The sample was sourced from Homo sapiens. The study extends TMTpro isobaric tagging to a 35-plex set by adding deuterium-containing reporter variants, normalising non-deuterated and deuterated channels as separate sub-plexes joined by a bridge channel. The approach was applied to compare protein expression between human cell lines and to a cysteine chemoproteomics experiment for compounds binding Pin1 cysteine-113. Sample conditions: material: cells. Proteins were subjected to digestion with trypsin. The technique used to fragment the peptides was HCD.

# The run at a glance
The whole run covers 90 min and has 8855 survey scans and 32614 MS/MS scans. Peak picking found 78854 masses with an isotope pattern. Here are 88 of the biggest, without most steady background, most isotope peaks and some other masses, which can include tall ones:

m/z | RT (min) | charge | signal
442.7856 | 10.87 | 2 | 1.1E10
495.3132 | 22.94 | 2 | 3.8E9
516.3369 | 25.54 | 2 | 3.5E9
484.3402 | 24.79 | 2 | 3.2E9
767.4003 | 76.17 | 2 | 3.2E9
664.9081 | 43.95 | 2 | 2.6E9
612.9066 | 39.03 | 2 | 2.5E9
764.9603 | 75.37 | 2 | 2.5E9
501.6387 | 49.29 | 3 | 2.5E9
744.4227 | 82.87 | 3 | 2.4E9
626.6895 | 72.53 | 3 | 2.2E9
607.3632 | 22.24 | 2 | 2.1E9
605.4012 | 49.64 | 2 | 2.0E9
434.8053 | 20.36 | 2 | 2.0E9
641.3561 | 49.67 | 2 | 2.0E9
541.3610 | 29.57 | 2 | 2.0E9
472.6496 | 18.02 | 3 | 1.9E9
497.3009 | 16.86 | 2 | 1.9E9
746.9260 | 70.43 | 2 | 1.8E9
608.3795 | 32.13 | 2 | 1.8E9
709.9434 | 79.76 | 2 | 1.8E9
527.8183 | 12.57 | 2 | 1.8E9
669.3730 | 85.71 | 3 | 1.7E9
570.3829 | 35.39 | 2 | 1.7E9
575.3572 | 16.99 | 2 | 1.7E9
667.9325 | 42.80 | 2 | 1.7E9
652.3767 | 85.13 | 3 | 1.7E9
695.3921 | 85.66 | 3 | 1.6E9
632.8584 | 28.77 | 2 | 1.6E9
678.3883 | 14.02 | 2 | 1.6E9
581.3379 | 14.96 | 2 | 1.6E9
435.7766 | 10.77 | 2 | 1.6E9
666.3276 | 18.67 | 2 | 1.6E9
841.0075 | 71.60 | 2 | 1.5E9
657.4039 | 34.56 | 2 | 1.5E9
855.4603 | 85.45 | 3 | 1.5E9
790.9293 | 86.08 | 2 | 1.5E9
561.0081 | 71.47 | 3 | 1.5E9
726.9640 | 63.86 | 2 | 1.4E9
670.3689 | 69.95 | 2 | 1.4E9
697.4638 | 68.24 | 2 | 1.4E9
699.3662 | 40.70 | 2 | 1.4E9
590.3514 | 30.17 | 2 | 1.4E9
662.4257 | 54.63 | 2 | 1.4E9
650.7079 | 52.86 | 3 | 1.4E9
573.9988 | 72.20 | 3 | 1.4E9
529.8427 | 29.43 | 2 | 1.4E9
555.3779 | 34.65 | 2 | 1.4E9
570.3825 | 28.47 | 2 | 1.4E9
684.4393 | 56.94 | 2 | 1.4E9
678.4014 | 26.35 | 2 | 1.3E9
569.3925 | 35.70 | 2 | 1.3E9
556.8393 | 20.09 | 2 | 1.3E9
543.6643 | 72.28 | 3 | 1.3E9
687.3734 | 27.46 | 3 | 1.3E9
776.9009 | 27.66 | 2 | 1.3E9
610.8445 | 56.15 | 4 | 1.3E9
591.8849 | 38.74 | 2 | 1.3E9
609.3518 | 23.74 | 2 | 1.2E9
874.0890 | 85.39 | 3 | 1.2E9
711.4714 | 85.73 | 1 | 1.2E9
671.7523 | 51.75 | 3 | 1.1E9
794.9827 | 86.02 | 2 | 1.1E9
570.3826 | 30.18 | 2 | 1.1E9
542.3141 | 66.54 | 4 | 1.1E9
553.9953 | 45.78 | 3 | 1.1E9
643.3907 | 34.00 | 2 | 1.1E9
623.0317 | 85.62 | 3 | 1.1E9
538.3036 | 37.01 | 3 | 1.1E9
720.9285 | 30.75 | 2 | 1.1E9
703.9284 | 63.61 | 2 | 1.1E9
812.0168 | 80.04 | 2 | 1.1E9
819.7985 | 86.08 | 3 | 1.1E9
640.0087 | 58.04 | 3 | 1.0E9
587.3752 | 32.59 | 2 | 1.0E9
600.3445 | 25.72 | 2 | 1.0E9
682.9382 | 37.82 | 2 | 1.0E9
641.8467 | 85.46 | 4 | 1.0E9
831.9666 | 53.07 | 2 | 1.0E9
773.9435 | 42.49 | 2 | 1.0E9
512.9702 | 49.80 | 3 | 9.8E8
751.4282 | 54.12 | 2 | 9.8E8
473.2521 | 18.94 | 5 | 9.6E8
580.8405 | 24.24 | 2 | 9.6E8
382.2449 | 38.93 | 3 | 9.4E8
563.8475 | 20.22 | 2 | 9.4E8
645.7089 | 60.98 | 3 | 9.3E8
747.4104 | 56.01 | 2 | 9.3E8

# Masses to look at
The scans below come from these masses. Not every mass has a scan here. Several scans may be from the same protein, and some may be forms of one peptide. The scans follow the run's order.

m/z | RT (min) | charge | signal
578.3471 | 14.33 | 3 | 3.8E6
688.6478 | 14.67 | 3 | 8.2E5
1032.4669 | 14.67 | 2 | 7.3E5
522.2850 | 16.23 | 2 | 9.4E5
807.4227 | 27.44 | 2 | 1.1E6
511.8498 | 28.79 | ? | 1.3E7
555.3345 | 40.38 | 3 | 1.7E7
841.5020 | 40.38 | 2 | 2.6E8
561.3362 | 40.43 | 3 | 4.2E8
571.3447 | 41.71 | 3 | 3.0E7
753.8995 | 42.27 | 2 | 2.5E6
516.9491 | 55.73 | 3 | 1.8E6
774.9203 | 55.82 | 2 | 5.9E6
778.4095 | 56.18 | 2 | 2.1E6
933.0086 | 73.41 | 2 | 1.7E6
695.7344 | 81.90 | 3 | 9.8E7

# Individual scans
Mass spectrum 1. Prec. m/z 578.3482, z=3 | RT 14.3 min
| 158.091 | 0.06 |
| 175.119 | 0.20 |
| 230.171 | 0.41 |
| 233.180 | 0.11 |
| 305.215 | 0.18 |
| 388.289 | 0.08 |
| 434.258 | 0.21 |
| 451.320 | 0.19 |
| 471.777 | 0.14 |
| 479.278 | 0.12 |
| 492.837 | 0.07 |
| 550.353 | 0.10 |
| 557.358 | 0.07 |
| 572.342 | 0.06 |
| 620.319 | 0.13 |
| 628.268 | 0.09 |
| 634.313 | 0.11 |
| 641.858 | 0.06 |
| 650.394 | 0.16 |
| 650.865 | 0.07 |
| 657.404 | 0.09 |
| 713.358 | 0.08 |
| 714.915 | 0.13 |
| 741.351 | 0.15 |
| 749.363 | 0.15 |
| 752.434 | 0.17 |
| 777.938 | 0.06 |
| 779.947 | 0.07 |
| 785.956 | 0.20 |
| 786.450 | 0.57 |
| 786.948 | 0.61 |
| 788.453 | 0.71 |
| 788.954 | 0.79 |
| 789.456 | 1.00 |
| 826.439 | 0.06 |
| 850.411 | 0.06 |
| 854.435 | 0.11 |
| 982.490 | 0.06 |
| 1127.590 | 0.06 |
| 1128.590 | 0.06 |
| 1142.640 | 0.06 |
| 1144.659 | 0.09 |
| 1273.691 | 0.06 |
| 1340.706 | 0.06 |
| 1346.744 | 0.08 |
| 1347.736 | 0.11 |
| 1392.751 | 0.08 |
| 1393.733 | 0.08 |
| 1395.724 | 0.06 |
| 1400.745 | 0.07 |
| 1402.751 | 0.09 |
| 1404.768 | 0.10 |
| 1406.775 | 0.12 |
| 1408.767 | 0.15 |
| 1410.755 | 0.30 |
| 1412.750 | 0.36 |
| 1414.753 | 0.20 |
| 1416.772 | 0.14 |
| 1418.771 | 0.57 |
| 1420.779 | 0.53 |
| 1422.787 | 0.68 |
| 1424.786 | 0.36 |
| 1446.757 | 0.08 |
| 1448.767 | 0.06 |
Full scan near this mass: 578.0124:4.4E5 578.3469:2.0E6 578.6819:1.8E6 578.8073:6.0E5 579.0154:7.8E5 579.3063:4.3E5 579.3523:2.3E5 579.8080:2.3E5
Peak labels:
y1 +K[TMTpro]: 451.320
y3++ +TK[TMTpro]: 492.837
y4++ +E: 557.358
y6++ +GE: 650.394
b1 +[TMTpro]-E: 434.258
b3 +GE: 620.319
b4 +E: 749.363
b5 +T: 850.411
b6++ +K[TMTpro]: 641.858
p-H2O+++: 572.342
intact tag: 305.215
Candidates, best first:
1. [TMTpro]-EGEETK[TMTpro]K[TMTpro] | weak
2. [TMTpro]-EEGEK[TMTpro]TK[TMTpro] | very weak
Protein: DNA repair endonuclease XPF (ERCC4, Q92889), if the peptide is right

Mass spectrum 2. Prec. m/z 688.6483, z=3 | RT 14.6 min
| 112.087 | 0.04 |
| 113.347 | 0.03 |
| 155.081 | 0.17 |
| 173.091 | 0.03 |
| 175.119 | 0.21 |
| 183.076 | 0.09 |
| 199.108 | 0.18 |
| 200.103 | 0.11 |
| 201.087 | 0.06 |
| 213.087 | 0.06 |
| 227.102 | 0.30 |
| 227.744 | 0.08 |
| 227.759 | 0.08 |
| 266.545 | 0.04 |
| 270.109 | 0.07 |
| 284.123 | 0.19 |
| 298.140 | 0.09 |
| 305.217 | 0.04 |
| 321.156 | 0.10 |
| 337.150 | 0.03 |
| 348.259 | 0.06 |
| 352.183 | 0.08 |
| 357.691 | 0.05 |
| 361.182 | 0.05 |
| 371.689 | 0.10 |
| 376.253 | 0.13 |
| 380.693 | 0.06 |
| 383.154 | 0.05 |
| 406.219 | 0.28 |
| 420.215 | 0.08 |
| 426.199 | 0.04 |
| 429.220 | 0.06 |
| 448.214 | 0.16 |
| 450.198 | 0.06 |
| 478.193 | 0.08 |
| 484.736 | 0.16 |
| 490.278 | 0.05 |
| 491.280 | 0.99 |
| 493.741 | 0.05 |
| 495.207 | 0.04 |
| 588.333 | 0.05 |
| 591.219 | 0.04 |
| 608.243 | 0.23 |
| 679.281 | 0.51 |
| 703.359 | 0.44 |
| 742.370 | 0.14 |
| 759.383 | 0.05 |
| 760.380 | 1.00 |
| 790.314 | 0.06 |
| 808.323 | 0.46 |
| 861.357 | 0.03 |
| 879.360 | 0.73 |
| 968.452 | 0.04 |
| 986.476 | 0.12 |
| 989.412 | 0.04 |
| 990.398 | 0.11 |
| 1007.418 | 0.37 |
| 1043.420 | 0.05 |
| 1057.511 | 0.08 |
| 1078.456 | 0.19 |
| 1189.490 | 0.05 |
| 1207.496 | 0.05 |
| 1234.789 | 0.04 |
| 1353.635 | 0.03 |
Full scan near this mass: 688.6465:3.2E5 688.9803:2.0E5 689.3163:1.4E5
Peak labels:
y1 +R: 175.119
y3 +GE: 361.182
y4 +S: 448.214
y5 +C[Carbamidomethyl]: 608.243
y6 +A: 679.281
y7 +E: 808.323
y8 +A: 879.360
y9 +Q: 1007.418
y10 +A: 1078.456
y11 +E: 1207.496
b1 +[TMTpro]-A: 376.253
b2 +D: 491.280
b3 +P: 588.333
b4 +D: 703.359
b5 +G: 760.380
b7 +PE: 986.476
b8 +A: 1057.511
y5-NH3: 591.219
y7-H2O: 790.314
y8-H2O: 861.357
y9-H2O: 989.412
y9-NH3: 990.398
y9-H2O++: 495.207
y11-H2O: 1189.490
b5-H2O: 742.370
b7-H2O: 968.452
a1: 348.259
internal-GP: 155.081
internal-EA-CO: 173.091
internal-EA-H2O: 183.076
internal-PE-CO: 199.108
internal-AQ: 200.103
internal-EA: 201.087
internal-DP: 213.087
internal-PE: 227.102
internal-PDG: 270.109
internal-GPE: 284.123
internal-PEA: 298.140
internal-PEAQ: 426.199
imm. R-NH3: 112.087
Candidates, best first:
1. [TMTpro]-ADPDGPEAQAEAC[Carbamidomethyl]SGER | very strong
Protein: H/ACA ribonucleoprotein complex subunit 2 (NHP2, Q9NX24)

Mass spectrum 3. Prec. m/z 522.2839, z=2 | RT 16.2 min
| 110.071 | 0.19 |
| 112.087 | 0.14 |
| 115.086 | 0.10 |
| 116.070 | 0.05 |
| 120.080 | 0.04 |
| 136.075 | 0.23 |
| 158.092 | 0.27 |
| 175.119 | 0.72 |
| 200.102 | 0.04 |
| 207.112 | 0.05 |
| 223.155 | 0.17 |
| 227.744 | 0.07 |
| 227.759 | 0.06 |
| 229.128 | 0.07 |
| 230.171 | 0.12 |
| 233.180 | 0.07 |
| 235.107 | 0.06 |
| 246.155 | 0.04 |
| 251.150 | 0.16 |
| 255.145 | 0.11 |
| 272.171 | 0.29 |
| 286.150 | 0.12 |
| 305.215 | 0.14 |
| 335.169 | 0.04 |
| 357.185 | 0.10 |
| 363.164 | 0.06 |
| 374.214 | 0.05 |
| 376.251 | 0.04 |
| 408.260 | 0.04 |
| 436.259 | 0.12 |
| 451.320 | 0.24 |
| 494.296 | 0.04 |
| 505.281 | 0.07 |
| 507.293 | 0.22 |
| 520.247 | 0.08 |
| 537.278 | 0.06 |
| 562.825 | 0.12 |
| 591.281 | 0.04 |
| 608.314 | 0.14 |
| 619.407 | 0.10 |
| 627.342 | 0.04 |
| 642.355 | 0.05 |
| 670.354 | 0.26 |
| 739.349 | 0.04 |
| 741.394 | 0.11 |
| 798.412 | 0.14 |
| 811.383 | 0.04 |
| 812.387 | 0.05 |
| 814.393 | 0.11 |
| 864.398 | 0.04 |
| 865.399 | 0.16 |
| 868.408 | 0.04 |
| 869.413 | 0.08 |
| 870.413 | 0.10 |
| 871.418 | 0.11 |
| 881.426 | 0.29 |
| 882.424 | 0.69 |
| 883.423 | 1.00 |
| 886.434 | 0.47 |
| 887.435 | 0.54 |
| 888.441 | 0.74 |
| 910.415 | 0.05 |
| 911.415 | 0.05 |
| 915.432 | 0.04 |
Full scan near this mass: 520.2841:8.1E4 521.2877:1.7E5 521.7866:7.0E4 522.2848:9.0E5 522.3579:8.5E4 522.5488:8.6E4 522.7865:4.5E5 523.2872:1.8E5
Peak labels:
y1 +R: 175.119
y2 +A: 246.155
y4 +AG: 374.214
y5 +Y: 537.278
y6 +A: 608.314
b1 +[TMTpro]-M: 436.259
b2 +A: 507.293
b3 +Y: 670.354
b4 +A: 741.394
b5 +G: 798.412
y1-NH3: 158.092
y2-NH3: 229.128
y3-NH3: 286.150
y4-NH3: 357.185
y5-NH3: 520.247
a1: 408.260
a3: 642.355
internal-AGA: 200.102
internal-AYAG: 363.164
imm. R-NH3: 112.087
imm. Y: 136.075
intact tag: 305.215
Candidates, best first:
1. [TMTpro]-MAYAGAR | very strong
Protein: Malate dehydrogenase, mitochondrial (MDH2, P40926)

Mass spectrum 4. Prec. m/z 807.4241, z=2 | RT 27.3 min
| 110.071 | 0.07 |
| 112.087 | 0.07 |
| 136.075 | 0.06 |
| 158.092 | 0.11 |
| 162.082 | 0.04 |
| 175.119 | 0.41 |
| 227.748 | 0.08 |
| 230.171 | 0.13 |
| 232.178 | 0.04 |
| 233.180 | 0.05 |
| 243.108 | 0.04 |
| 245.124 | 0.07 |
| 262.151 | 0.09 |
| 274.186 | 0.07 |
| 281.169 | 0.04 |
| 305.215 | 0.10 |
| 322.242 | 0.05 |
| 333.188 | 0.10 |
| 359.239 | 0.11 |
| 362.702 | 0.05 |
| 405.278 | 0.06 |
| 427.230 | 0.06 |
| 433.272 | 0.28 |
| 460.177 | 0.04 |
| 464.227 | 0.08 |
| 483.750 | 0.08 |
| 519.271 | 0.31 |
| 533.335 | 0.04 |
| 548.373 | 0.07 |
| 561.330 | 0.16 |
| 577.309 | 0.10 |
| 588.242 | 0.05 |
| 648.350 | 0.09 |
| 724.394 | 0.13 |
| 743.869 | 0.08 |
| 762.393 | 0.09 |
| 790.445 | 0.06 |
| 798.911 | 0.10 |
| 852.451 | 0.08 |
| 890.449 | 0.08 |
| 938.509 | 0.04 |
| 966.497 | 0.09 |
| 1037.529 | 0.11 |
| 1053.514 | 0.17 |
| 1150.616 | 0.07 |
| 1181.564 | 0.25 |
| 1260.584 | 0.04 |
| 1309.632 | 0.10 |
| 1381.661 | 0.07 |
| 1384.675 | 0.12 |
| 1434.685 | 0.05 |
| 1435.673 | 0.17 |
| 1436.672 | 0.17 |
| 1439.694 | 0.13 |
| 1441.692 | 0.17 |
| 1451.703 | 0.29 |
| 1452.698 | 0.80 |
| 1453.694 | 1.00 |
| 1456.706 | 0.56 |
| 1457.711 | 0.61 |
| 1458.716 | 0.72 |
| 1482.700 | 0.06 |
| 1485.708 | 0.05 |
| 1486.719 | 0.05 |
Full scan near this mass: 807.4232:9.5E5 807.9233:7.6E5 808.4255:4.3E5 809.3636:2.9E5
Peak labels:
y1 +R: 175.119
y2 +S: 262.151
y3 +A: 333.188
y4 +M: 464.227
y5 +L: 577.309
y6 +A: 648.350
y7 +N: 762.393
y8 +Q: 890.449
y9 +Y: 1053.514
y10 +Q: 1181.564
b1 +[TMTpro]-Q: 433.272
b2 +Q: 561.330
b3 +Y: 724.394
b4 +Q: 852.451
b5 +N: 966.497
b6 +A: 1037.529
b7 +L: 1150.616
y1-NH3: 158.092
y2-NH3: 245.124
a1: 405.278
a2: 533.335
p-NH3++: 798.911
internal-QNAL: 427.230
imm. R-NH3: 112.087
imm. Y: 136.075
intact tag: 305.215
Candidates, best first:
1. [TMTpro]-QQYQNALMASR | very strong
Protein: Metal transporter CNNM2 (CNNM2, Q9H8M5)

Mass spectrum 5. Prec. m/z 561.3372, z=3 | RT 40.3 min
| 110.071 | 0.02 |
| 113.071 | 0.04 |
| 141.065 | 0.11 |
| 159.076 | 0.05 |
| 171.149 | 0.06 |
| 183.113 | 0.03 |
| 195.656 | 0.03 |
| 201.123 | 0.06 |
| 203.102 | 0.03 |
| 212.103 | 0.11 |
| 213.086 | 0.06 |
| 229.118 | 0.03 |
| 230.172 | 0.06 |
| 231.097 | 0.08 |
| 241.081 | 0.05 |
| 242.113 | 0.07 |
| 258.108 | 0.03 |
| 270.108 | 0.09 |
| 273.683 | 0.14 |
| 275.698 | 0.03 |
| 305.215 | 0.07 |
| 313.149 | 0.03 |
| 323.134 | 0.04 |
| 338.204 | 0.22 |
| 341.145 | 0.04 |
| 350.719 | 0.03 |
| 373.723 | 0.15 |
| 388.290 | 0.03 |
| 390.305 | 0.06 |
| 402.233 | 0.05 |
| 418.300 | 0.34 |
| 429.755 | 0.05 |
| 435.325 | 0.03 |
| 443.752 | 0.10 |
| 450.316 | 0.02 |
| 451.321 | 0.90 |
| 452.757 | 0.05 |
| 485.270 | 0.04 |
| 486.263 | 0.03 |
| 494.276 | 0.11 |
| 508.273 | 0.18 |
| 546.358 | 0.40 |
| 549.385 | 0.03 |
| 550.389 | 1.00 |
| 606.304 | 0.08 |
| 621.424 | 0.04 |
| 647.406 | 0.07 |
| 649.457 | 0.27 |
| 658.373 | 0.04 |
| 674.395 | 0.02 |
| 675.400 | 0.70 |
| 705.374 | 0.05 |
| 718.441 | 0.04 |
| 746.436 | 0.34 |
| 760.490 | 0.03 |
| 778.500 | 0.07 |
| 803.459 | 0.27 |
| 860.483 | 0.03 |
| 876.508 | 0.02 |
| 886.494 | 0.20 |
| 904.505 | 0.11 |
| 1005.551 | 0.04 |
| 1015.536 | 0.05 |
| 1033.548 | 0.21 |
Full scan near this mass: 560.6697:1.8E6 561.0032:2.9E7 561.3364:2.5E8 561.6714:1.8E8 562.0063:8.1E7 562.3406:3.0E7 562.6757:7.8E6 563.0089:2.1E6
Peak labels:
y1 +K[TMTpro]: 451.321
y2 +V: 550.389
y2++: 275.698
y3 +V: 649.457
y4 +E: 778.500
b1 +[TMTpro]-I: 418.300
b2 +Q: 546.358
b3 +E: 675.400
b4 +A: 746.436
b5 +G: 803.459
b6 +T: 904.505
b7 +E: 1033.548
y4-H2O: 760.490
b3-NH3: 658.373
b6-H2O: 886.494
b7-H2O: 1015.536
a1: 390.305
a3: 647.406
a4: 718.441
a6: 876.508
a7: 1005.551
internal-GT-H2O: 141.065
internal-GT: 159.076
internal-EV-CO: 201.123
internal-TE-CO: 203.102
internal-TE-H2O: 213.086
internal-EV: 229.118
internal-TE: 231.097
internal-QE: 258.108
intact tag: 305.215
Candidates, best first:
1. [TMTpro]-IQEAGTEVVK[TMTpro] | very strong
Protein: Malate dehydrogenase, mitochondrial (MDH2, P40926)

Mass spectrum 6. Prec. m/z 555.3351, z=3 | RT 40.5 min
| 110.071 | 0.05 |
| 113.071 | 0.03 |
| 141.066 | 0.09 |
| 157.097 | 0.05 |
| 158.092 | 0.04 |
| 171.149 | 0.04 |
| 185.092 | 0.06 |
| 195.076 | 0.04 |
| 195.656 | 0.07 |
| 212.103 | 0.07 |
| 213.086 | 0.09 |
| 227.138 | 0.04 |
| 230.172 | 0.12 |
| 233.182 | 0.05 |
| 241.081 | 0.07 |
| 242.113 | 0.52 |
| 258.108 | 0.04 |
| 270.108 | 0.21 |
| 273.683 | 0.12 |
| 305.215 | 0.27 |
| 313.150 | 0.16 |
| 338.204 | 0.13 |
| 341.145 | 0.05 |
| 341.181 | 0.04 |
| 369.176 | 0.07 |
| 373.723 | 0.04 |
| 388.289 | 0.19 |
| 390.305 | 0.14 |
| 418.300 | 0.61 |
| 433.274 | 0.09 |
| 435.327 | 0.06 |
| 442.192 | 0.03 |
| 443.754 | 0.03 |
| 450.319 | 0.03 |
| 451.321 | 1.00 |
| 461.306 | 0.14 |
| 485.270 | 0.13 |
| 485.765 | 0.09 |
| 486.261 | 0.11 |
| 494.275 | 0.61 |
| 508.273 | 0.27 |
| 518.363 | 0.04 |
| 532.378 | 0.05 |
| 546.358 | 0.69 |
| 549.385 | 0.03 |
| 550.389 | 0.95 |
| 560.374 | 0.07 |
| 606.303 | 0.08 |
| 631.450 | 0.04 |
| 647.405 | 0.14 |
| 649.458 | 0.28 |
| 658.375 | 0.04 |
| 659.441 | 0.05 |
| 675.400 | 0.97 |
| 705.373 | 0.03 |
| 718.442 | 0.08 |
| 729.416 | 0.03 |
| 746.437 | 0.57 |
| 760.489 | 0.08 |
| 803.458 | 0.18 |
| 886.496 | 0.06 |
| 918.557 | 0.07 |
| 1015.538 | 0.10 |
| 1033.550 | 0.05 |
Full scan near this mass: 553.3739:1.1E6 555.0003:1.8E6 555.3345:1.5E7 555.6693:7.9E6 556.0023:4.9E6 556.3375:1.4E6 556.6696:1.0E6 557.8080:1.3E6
Relative to scan 5, this peptide measures about 18.01 Da lighter. Shared peaks include scan 5's b1, b2, b3, b4, b5, y1, y2 and y3. Moved by the same mass: that scan's b6 to 886.496, b7 to 1015.538.
Peak labels:
y1 +K[TMTpro]: 451.321
y2 +V: 550.389
y3 +V: 649.458
y6 +GT[Dehydrated]E: 918.557
b1 +[TMTpro]-I: 418.300
b2 +Q: 546.358
b3 +E: 675.400
b4 +A: 746.437
b5 +G: 803.458
b6 +T[Dehydrated]: 886.496
b7 +E: 1015.538
y2-H2O: 532.378
y3-H2O: 631.450
y4-H2O: 760.489
b3-NH3: 658.375
b4-NH3: 729.416
a1: 390.305
a2: 518.363
a3: 647.405
a4: 718.442
internal-GT[Dehydrated]-CO: 113.071
internal-GT[Dehydrated]: 141.066
internal-T[Dehydrated]E-CO: 185.092
internal-T[Dehydrated]E-H2O: 195.076
internal-AGT[Dehydrated]: 212.103
internal-T[Dehydrated]E: 213.086
internal-QE: 258.108
internal-GT[Dehydrated]E: 270.108
internal-EAGT[Dehydrated]: 341.145
internal-GT[Dehydrated]EV: 369.176
intact tag: 305.215
Candidates, best first:
1. [TMTpro]-IQEAGT[Dehydrated]EVVK[TMTpro] | moderate
2. [TMTpro]-IQEAGTE[Dehydrated]VVK[TMTpro] | very weak
Protein: Malate dehydrogenase, mitochondrial (MDH2, P40926)

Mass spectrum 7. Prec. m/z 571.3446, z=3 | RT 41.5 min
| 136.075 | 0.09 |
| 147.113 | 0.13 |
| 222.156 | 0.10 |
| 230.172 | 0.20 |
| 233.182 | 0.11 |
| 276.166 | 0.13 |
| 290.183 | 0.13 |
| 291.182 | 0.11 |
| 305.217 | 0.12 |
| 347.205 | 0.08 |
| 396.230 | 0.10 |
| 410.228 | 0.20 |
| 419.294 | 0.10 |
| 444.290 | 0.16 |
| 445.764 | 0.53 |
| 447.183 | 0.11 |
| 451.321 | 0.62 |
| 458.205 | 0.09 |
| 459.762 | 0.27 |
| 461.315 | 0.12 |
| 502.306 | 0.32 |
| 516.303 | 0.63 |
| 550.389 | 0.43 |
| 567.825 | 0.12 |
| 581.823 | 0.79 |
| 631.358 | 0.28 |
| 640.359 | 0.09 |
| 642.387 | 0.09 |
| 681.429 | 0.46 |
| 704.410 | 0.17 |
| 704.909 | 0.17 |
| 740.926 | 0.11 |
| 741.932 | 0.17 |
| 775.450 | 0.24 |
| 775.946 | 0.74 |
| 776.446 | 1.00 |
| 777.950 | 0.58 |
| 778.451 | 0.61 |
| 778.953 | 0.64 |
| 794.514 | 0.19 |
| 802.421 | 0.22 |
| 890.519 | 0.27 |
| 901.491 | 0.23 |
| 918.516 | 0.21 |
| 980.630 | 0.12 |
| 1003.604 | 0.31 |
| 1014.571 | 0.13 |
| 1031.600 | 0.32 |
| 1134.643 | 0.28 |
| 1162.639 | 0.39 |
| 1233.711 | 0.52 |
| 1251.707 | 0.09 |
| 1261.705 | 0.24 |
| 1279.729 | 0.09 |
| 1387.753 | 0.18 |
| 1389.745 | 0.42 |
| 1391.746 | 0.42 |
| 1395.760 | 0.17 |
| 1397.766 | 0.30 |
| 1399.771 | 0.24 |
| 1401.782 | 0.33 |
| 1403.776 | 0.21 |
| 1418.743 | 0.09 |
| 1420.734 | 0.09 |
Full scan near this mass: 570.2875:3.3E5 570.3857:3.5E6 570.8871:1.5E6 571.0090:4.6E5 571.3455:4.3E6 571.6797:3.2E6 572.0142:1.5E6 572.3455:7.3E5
Peak labels:
y1 +K[TMTpro]: 451.321
y2 +V: 550.389
y3 +M: 681.429
y4 +I: 794.514
y8: 1251.707
b1 +[TMTpro]-R: 461.315
b4++ +PTC[Carbamidomethyl]: 410.228
b5 +V: 918.516
b5++: 459.762
b6 +I: 1031.600
b6++: 516.303
b7 +M: 1162.639
b7++: 581.823
b8 +V: 1261.705
b8++: 631.358
y8-H2O: 1233.711
b3-NH3: 642.387
b4-NH3: 802.421
b5-NH3: 901.491
b6-NH3: 1014.571
a5: 890.519
a6: 1003.604
a7: 1134.643
internal-PTC[Carbamidomethyl]V: 458.205
intact tag: 305.217
Candidates, best first:
1. [TMTpro]-RPTC[Carbamidomethyl]VIMVK[TMTpro] | very strong
Protein: H/ACA ribonucleoprotein complex subunit 2 (NHP2, Q9NX24)

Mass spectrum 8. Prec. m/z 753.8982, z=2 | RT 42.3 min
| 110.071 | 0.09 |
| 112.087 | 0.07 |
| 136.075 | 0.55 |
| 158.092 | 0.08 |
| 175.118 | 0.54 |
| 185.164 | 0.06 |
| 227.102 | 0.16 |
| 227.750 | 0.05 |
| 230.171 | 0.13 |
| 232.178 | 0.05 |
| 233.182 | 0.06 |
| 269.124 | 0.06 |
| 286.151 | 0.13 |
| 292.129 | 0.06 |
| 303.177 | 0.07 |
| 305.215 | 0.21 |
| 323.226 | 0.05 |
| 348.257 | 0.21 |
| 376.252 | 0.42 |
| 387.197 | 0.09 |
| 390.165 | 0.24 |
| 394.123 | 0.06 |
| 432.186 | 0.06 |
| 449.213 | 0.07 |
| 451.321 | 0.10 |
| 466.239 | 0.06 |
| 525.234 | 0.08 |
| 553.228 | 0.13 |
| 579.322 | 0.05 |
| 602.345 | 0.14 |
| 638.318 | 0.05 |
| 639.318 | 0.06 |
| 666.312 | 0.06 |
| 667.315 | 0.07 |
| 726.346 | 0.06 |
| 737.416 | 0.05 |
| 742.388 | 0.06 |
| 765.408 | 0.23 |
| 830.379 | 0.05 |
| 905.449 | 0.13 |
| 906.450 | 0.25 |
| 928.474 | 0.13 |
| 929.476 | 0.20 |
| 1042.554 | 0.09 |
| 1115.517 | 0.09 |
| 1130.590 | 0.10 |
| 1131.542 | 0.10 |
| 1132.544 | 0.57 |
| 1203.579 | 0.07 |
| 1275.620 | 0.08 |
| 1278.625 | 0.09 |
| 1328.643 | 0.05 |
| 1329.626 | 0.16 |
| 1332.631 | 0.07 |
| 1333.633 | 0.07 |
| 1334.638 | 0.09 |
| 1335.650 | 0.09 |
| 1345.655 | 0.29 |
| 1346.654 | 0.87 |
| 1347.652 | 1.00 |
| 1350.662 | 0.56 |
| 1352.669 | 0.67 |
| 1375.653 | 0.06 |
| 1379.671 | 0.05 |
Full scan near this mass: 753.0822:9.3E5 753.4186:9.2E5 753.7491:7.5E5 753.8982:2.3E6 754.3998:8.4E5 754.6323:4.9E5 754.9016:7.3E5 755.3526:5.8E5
Peak labels:
y1 +R: 175.118
y2 +Q: 303.177
y3 +Y: 466.239
y4 +L: 579.322
y5 +Y: 742.388
y6 +Y: 905.449
y8 +PE: 1131.542
b1 +[TMTpro]-A: 376.252
b3 +PE: 602.345
b4 +Y: 765.408
b5 +Y: 928.474
y1-NH3: 158.092
y2-NH3: 286.151
y3-NH3: 449.213
a1: 348.257
a4: 737.416
internal-PEY: 390.165
internal-PEYY: 553.228
internal-PEYYL: 666.312
imm. R-NH3: 112.087
imm. Y: 136.075
intact tag: 305.215
Candidates, best first:
1. [TMTpro]-APEYYLYQR | very strong
Protein: Metal transporter CNNM2 (CNNM2, Q9H8M5)

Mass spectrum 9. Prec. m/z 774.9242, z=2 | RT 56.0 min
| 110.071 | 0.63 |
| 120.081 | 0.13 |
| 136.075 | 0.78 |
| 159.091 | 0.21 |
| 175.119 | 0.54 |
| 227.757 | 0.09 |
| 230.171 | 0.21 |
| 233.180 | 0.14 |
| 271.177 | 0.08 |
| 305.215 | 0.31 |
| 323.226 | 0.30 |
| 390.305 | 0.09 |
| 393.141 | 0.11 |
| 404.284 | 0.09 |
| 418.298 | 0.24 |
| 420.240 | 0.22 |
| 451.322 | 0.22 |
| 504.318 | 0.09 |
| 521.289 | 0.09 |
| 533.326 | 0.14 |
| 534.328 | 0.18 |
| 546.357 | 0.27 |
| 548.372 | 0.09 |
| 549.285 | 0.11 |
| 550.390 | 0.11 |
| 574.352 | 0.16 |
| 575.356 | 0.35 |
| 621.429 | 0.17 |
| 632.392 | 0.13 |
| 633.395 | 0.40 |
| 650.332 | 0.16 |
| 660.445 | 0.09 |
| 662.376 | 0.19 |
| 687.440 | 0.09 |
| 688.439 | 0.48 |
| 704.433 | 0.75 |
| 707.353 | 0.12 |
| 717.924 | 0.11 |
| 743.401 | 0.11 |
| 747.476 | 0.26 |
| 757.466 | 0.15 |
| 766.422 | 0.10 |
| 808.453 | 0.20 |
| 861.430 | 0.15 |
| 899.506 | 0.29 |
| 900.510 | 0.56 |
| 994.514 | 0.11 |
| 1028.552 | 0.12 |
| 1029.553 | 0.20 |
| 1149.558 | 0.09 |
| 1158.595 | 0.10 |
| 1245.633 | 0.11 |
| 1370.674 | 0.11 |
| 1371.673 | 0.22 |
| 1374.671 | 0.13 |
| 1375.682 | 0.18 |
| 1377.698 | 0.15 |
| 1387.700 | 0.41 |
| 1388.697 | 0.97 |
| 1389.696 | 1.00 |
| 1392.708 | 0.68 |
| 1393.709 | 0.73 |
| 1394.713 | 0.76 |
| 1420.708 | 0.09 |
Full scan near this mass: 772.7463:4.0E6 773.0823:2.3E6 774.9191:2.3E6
Peak labels:
y1 +R: 175.119
y8: 899.506
y9 +E: 1028.552
b2 +[TMTpro]-SE: 521.289
b3 +E: 650.332
b4 +G: 707.353
b6 +PG: 861.430
y2-NH3: 271.177
imm. W: 159.091
intact tag: 305.215
Candidates, best first:
1. [TMTpro]-SEEGPGWTILR | strong
Protein: RRP15-like protein (RRP15, Q9Y3B9)

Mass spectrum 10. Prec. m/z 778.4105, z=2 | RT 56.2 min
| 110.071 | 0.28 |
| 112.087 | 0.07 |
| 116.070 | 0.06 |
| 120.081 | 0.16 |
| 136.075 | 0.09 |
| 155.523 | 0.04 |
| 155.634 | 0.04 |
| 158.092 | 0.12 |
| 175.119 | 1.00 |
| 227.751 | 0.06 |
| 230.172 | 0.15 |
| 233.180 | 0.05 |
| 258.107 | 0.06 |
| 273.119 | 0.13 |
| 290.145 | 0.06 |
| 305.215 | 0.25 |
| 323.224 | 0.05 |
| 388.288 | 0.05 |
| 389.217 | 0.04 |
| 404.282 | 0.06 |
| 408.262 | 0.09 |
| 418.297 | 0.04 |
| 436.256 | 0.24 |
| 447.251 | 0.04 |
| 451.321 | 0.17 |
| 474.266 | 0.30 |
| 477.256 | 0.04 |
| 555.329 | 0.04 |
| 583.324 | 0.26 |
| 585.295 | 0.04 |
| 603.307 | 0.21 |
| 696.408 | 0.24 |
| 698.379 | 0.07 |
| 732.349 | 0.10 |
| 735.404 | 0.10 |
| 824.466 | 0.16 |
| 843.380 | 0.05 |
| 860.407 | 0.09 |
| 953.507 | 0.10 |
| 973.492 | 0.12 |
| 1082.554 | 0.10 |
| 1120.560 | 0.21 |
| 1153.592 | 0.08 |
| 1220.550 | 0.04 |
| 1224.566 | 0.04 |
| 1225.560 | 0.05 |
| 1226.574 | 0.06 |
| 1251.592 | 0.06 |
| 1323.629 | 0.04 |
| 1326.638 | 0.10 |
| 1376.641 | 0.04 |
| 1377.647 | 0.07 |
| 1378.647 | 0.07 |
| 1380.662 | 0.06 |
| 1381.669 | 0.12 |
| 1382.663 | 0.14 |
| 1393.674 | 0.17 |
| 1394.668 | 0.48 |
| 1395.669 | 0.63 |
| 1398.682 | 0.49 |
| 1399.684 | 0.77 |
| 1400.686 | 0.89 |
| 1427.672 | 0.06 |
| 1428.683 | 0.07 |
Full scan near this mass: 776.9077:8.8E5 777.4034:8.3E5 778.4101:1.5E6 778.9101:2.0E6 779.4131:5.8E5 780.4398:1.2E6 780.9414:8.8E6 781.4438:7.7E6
Peak labels:
y1 +R: 175.119
y2 +D: 290.145
y4 +AI: 474.266
y5 +E: 603.307
y6 +E: 732.349
y7 +Q: 860.407
y8 +L: 973.492
y9 +F: 1120.560
b1 +[TMTpro]-M: 436.256
b2 +F: 583.324
b3 +L: 696.408
b4 +Q: 824.466
b5 +E: 953.507
b6 +E: 1082.554
b7 +A: 1153.592
y1-NH3: 158.092
y2-NH3: 273.119
y5-H2O: 585.295
y7-NH3: 843.380
a1: 408.262
a2: 555.329
internal-FLQ: 389.217
imm. R-NH3: 112.087
imm. F: 120.081
intact tag: 305.215
Candidates, best first:
1. [TMTpro]-MFLQEEAIDR | very strong
Protein: Sorting nexin-12 (SNX12, Q9UMY4)

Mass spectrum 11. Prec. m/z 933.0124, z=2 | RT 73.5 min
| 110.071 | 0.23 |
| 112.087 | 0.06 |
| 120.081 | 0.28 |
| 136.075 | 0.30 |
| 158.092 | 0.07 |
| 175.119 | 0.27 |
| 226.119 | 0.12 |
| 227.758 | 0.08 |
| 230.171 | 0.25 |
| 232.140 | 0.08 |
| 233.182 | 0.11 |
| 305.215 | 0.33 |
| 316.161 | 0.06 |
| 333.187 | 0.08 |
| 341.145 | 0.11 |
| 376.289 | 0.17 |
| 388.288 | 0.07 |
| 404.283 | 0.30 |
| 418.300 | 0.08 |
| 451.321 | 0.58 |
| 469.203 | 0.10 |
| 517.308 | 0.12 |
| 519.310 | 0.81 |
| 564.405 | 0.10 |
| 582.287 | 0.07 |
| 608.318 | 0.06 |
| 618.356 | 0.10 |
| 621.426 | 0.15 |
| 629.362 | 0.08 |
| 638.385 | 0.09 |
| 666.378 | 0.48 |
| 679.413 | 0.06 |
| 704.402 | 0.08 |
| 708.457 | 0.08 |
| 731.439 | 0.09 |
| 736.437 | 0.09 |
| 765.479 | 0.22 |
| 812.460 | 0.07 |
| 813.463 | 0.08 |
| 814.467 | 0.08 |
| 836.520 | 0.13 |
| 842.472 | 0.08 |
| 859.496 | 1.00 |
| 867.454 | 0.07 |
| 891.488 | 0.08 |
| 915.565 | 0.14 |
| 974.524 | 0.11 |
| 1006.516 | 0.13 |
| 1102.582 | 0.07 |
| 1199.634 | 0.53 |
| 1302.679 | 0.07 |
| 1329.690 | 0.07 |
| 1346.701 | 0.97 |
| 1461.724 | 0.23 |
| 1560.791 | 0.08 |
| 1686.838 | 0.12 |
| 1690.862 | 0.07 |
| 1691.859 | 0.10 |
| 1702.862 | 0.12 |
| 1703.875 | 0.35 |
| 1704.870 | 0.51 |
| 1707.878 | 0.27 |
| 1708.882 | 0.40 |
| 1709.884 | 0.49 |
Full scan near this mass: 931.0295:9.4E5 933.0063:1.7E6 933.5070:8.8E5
Peak labels:
y1 +R: 175.119
y2 +G: 232.140
y3 +T: 333.187
y5 +AL: 517.308
y6 +T: 618.356
y7 +L: 731.439
y8 +Q: 859.496
y9 +D: 974.524
y10 +Q: 1102.582
y11 +P: 1199.634
y12 +F: 1346.701
y13 +D: 1461.724
b1 +[TMTpro]-V: 404.283
b2 +D: 519.310
b3 +F: 666.378
b5 +PQ: 891.488
b6 +D: 1006.516
y1-NH3: 158.092
y3-NH3: 316.161
y8-NH3: 842.472
a1: 376.289
a3: 638.385
internal-PQ: 226.119
internal-PQD: 341.145
internal-PQDQ: 469.203
internal-PQDQL: 582.287
imm. R-NH3: 112.087
imm. F: 120.081
intact tag: 305.215
Candidates, best first:
1. [TMTpro]-VDFPQDQLTALTGR | very strong
Protein: Malate dehydrogenase, mitochondrial (MDH2, P40926)

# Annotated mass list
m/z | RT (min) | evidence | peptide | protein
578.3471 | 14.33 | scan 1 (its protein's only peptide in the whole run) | [TMTpro]-EGEETK[TMTpro]K[TMTpro] (uncertain) | ERCC4, if the peptide is right (rests on one peptide)
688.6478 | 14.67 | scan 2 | [TMTpro]-ADPDGPEAQAEAC[Carbamidomethyl]SGER | NHP2
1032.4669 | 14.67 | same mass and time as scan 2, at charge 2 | [TMTpro]-ADPDGPEAQAEAC[Carbamidomethyl]SGER | NHP2
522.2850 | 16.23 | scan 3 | [TMTpro]-MAYAGAR | MDH2
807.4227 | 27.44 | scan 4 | [TMTpro]-QQYQNALMASR | CNNM2
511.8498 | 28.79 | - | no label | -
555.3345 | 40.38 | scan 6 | [TMTpro]-IQEAGT[Dehydrated]EVVK[TMTpro] (site uncertain) | MDH2
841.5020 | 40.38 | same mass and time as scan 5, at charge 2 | [TMTpro]-IQEAGTEVVK[TMTpro] | MDH2
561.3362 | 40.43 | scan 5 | [TMTpro]-IQEAGTEVVK[TMTpro] | MDH2
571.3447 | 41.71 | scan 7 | [TMTpro]-RPTC[Carbamidomethyl]VIMVK[TMTpro] | NHP2
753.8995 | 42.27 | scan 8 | [TMTpro]-APEYYLYQR | CNNM2
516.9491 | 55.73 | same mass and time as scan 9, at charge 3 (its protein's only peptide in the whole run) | [TMTpro]-SEEGPGWTILR | RRP15 (rests on one peptide)
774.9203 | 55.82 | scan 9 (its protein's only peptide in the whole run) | [TMTpro]-SEEGPGWTILR | RRP15 (rests on one peptide)
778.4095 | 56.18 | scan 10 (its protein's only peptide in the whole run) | [TMTpro]-MFLQEEAIDR | SNX12 (rests on one peptide)
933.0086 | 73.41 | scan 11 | [TMTpro]-VDFPQDQLTALTGR | MDH2
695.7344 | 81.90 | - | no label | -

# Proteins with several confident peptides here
- Scans 2 and 7: 2 peptides of H/ACA ribonucleoprotein complex subunit 2 (NHP2, Q9NX24). These scans cover residues 6-22 and 122-130 of its 153 residues.
- Scans 3, 5, 6 and 11: 3 peptides of Malate dehydrogenase, mitochondrial (MDH2, P40926). These scans cover residues 216-239 and 251-257 of its 338 residues.
- Scans 4 and 8: 2 peptides of Metal transporter CNNM2 (CNNM2, Q9H8M5). These scans cover residues 671-679 and 810-820 of its 875 residues.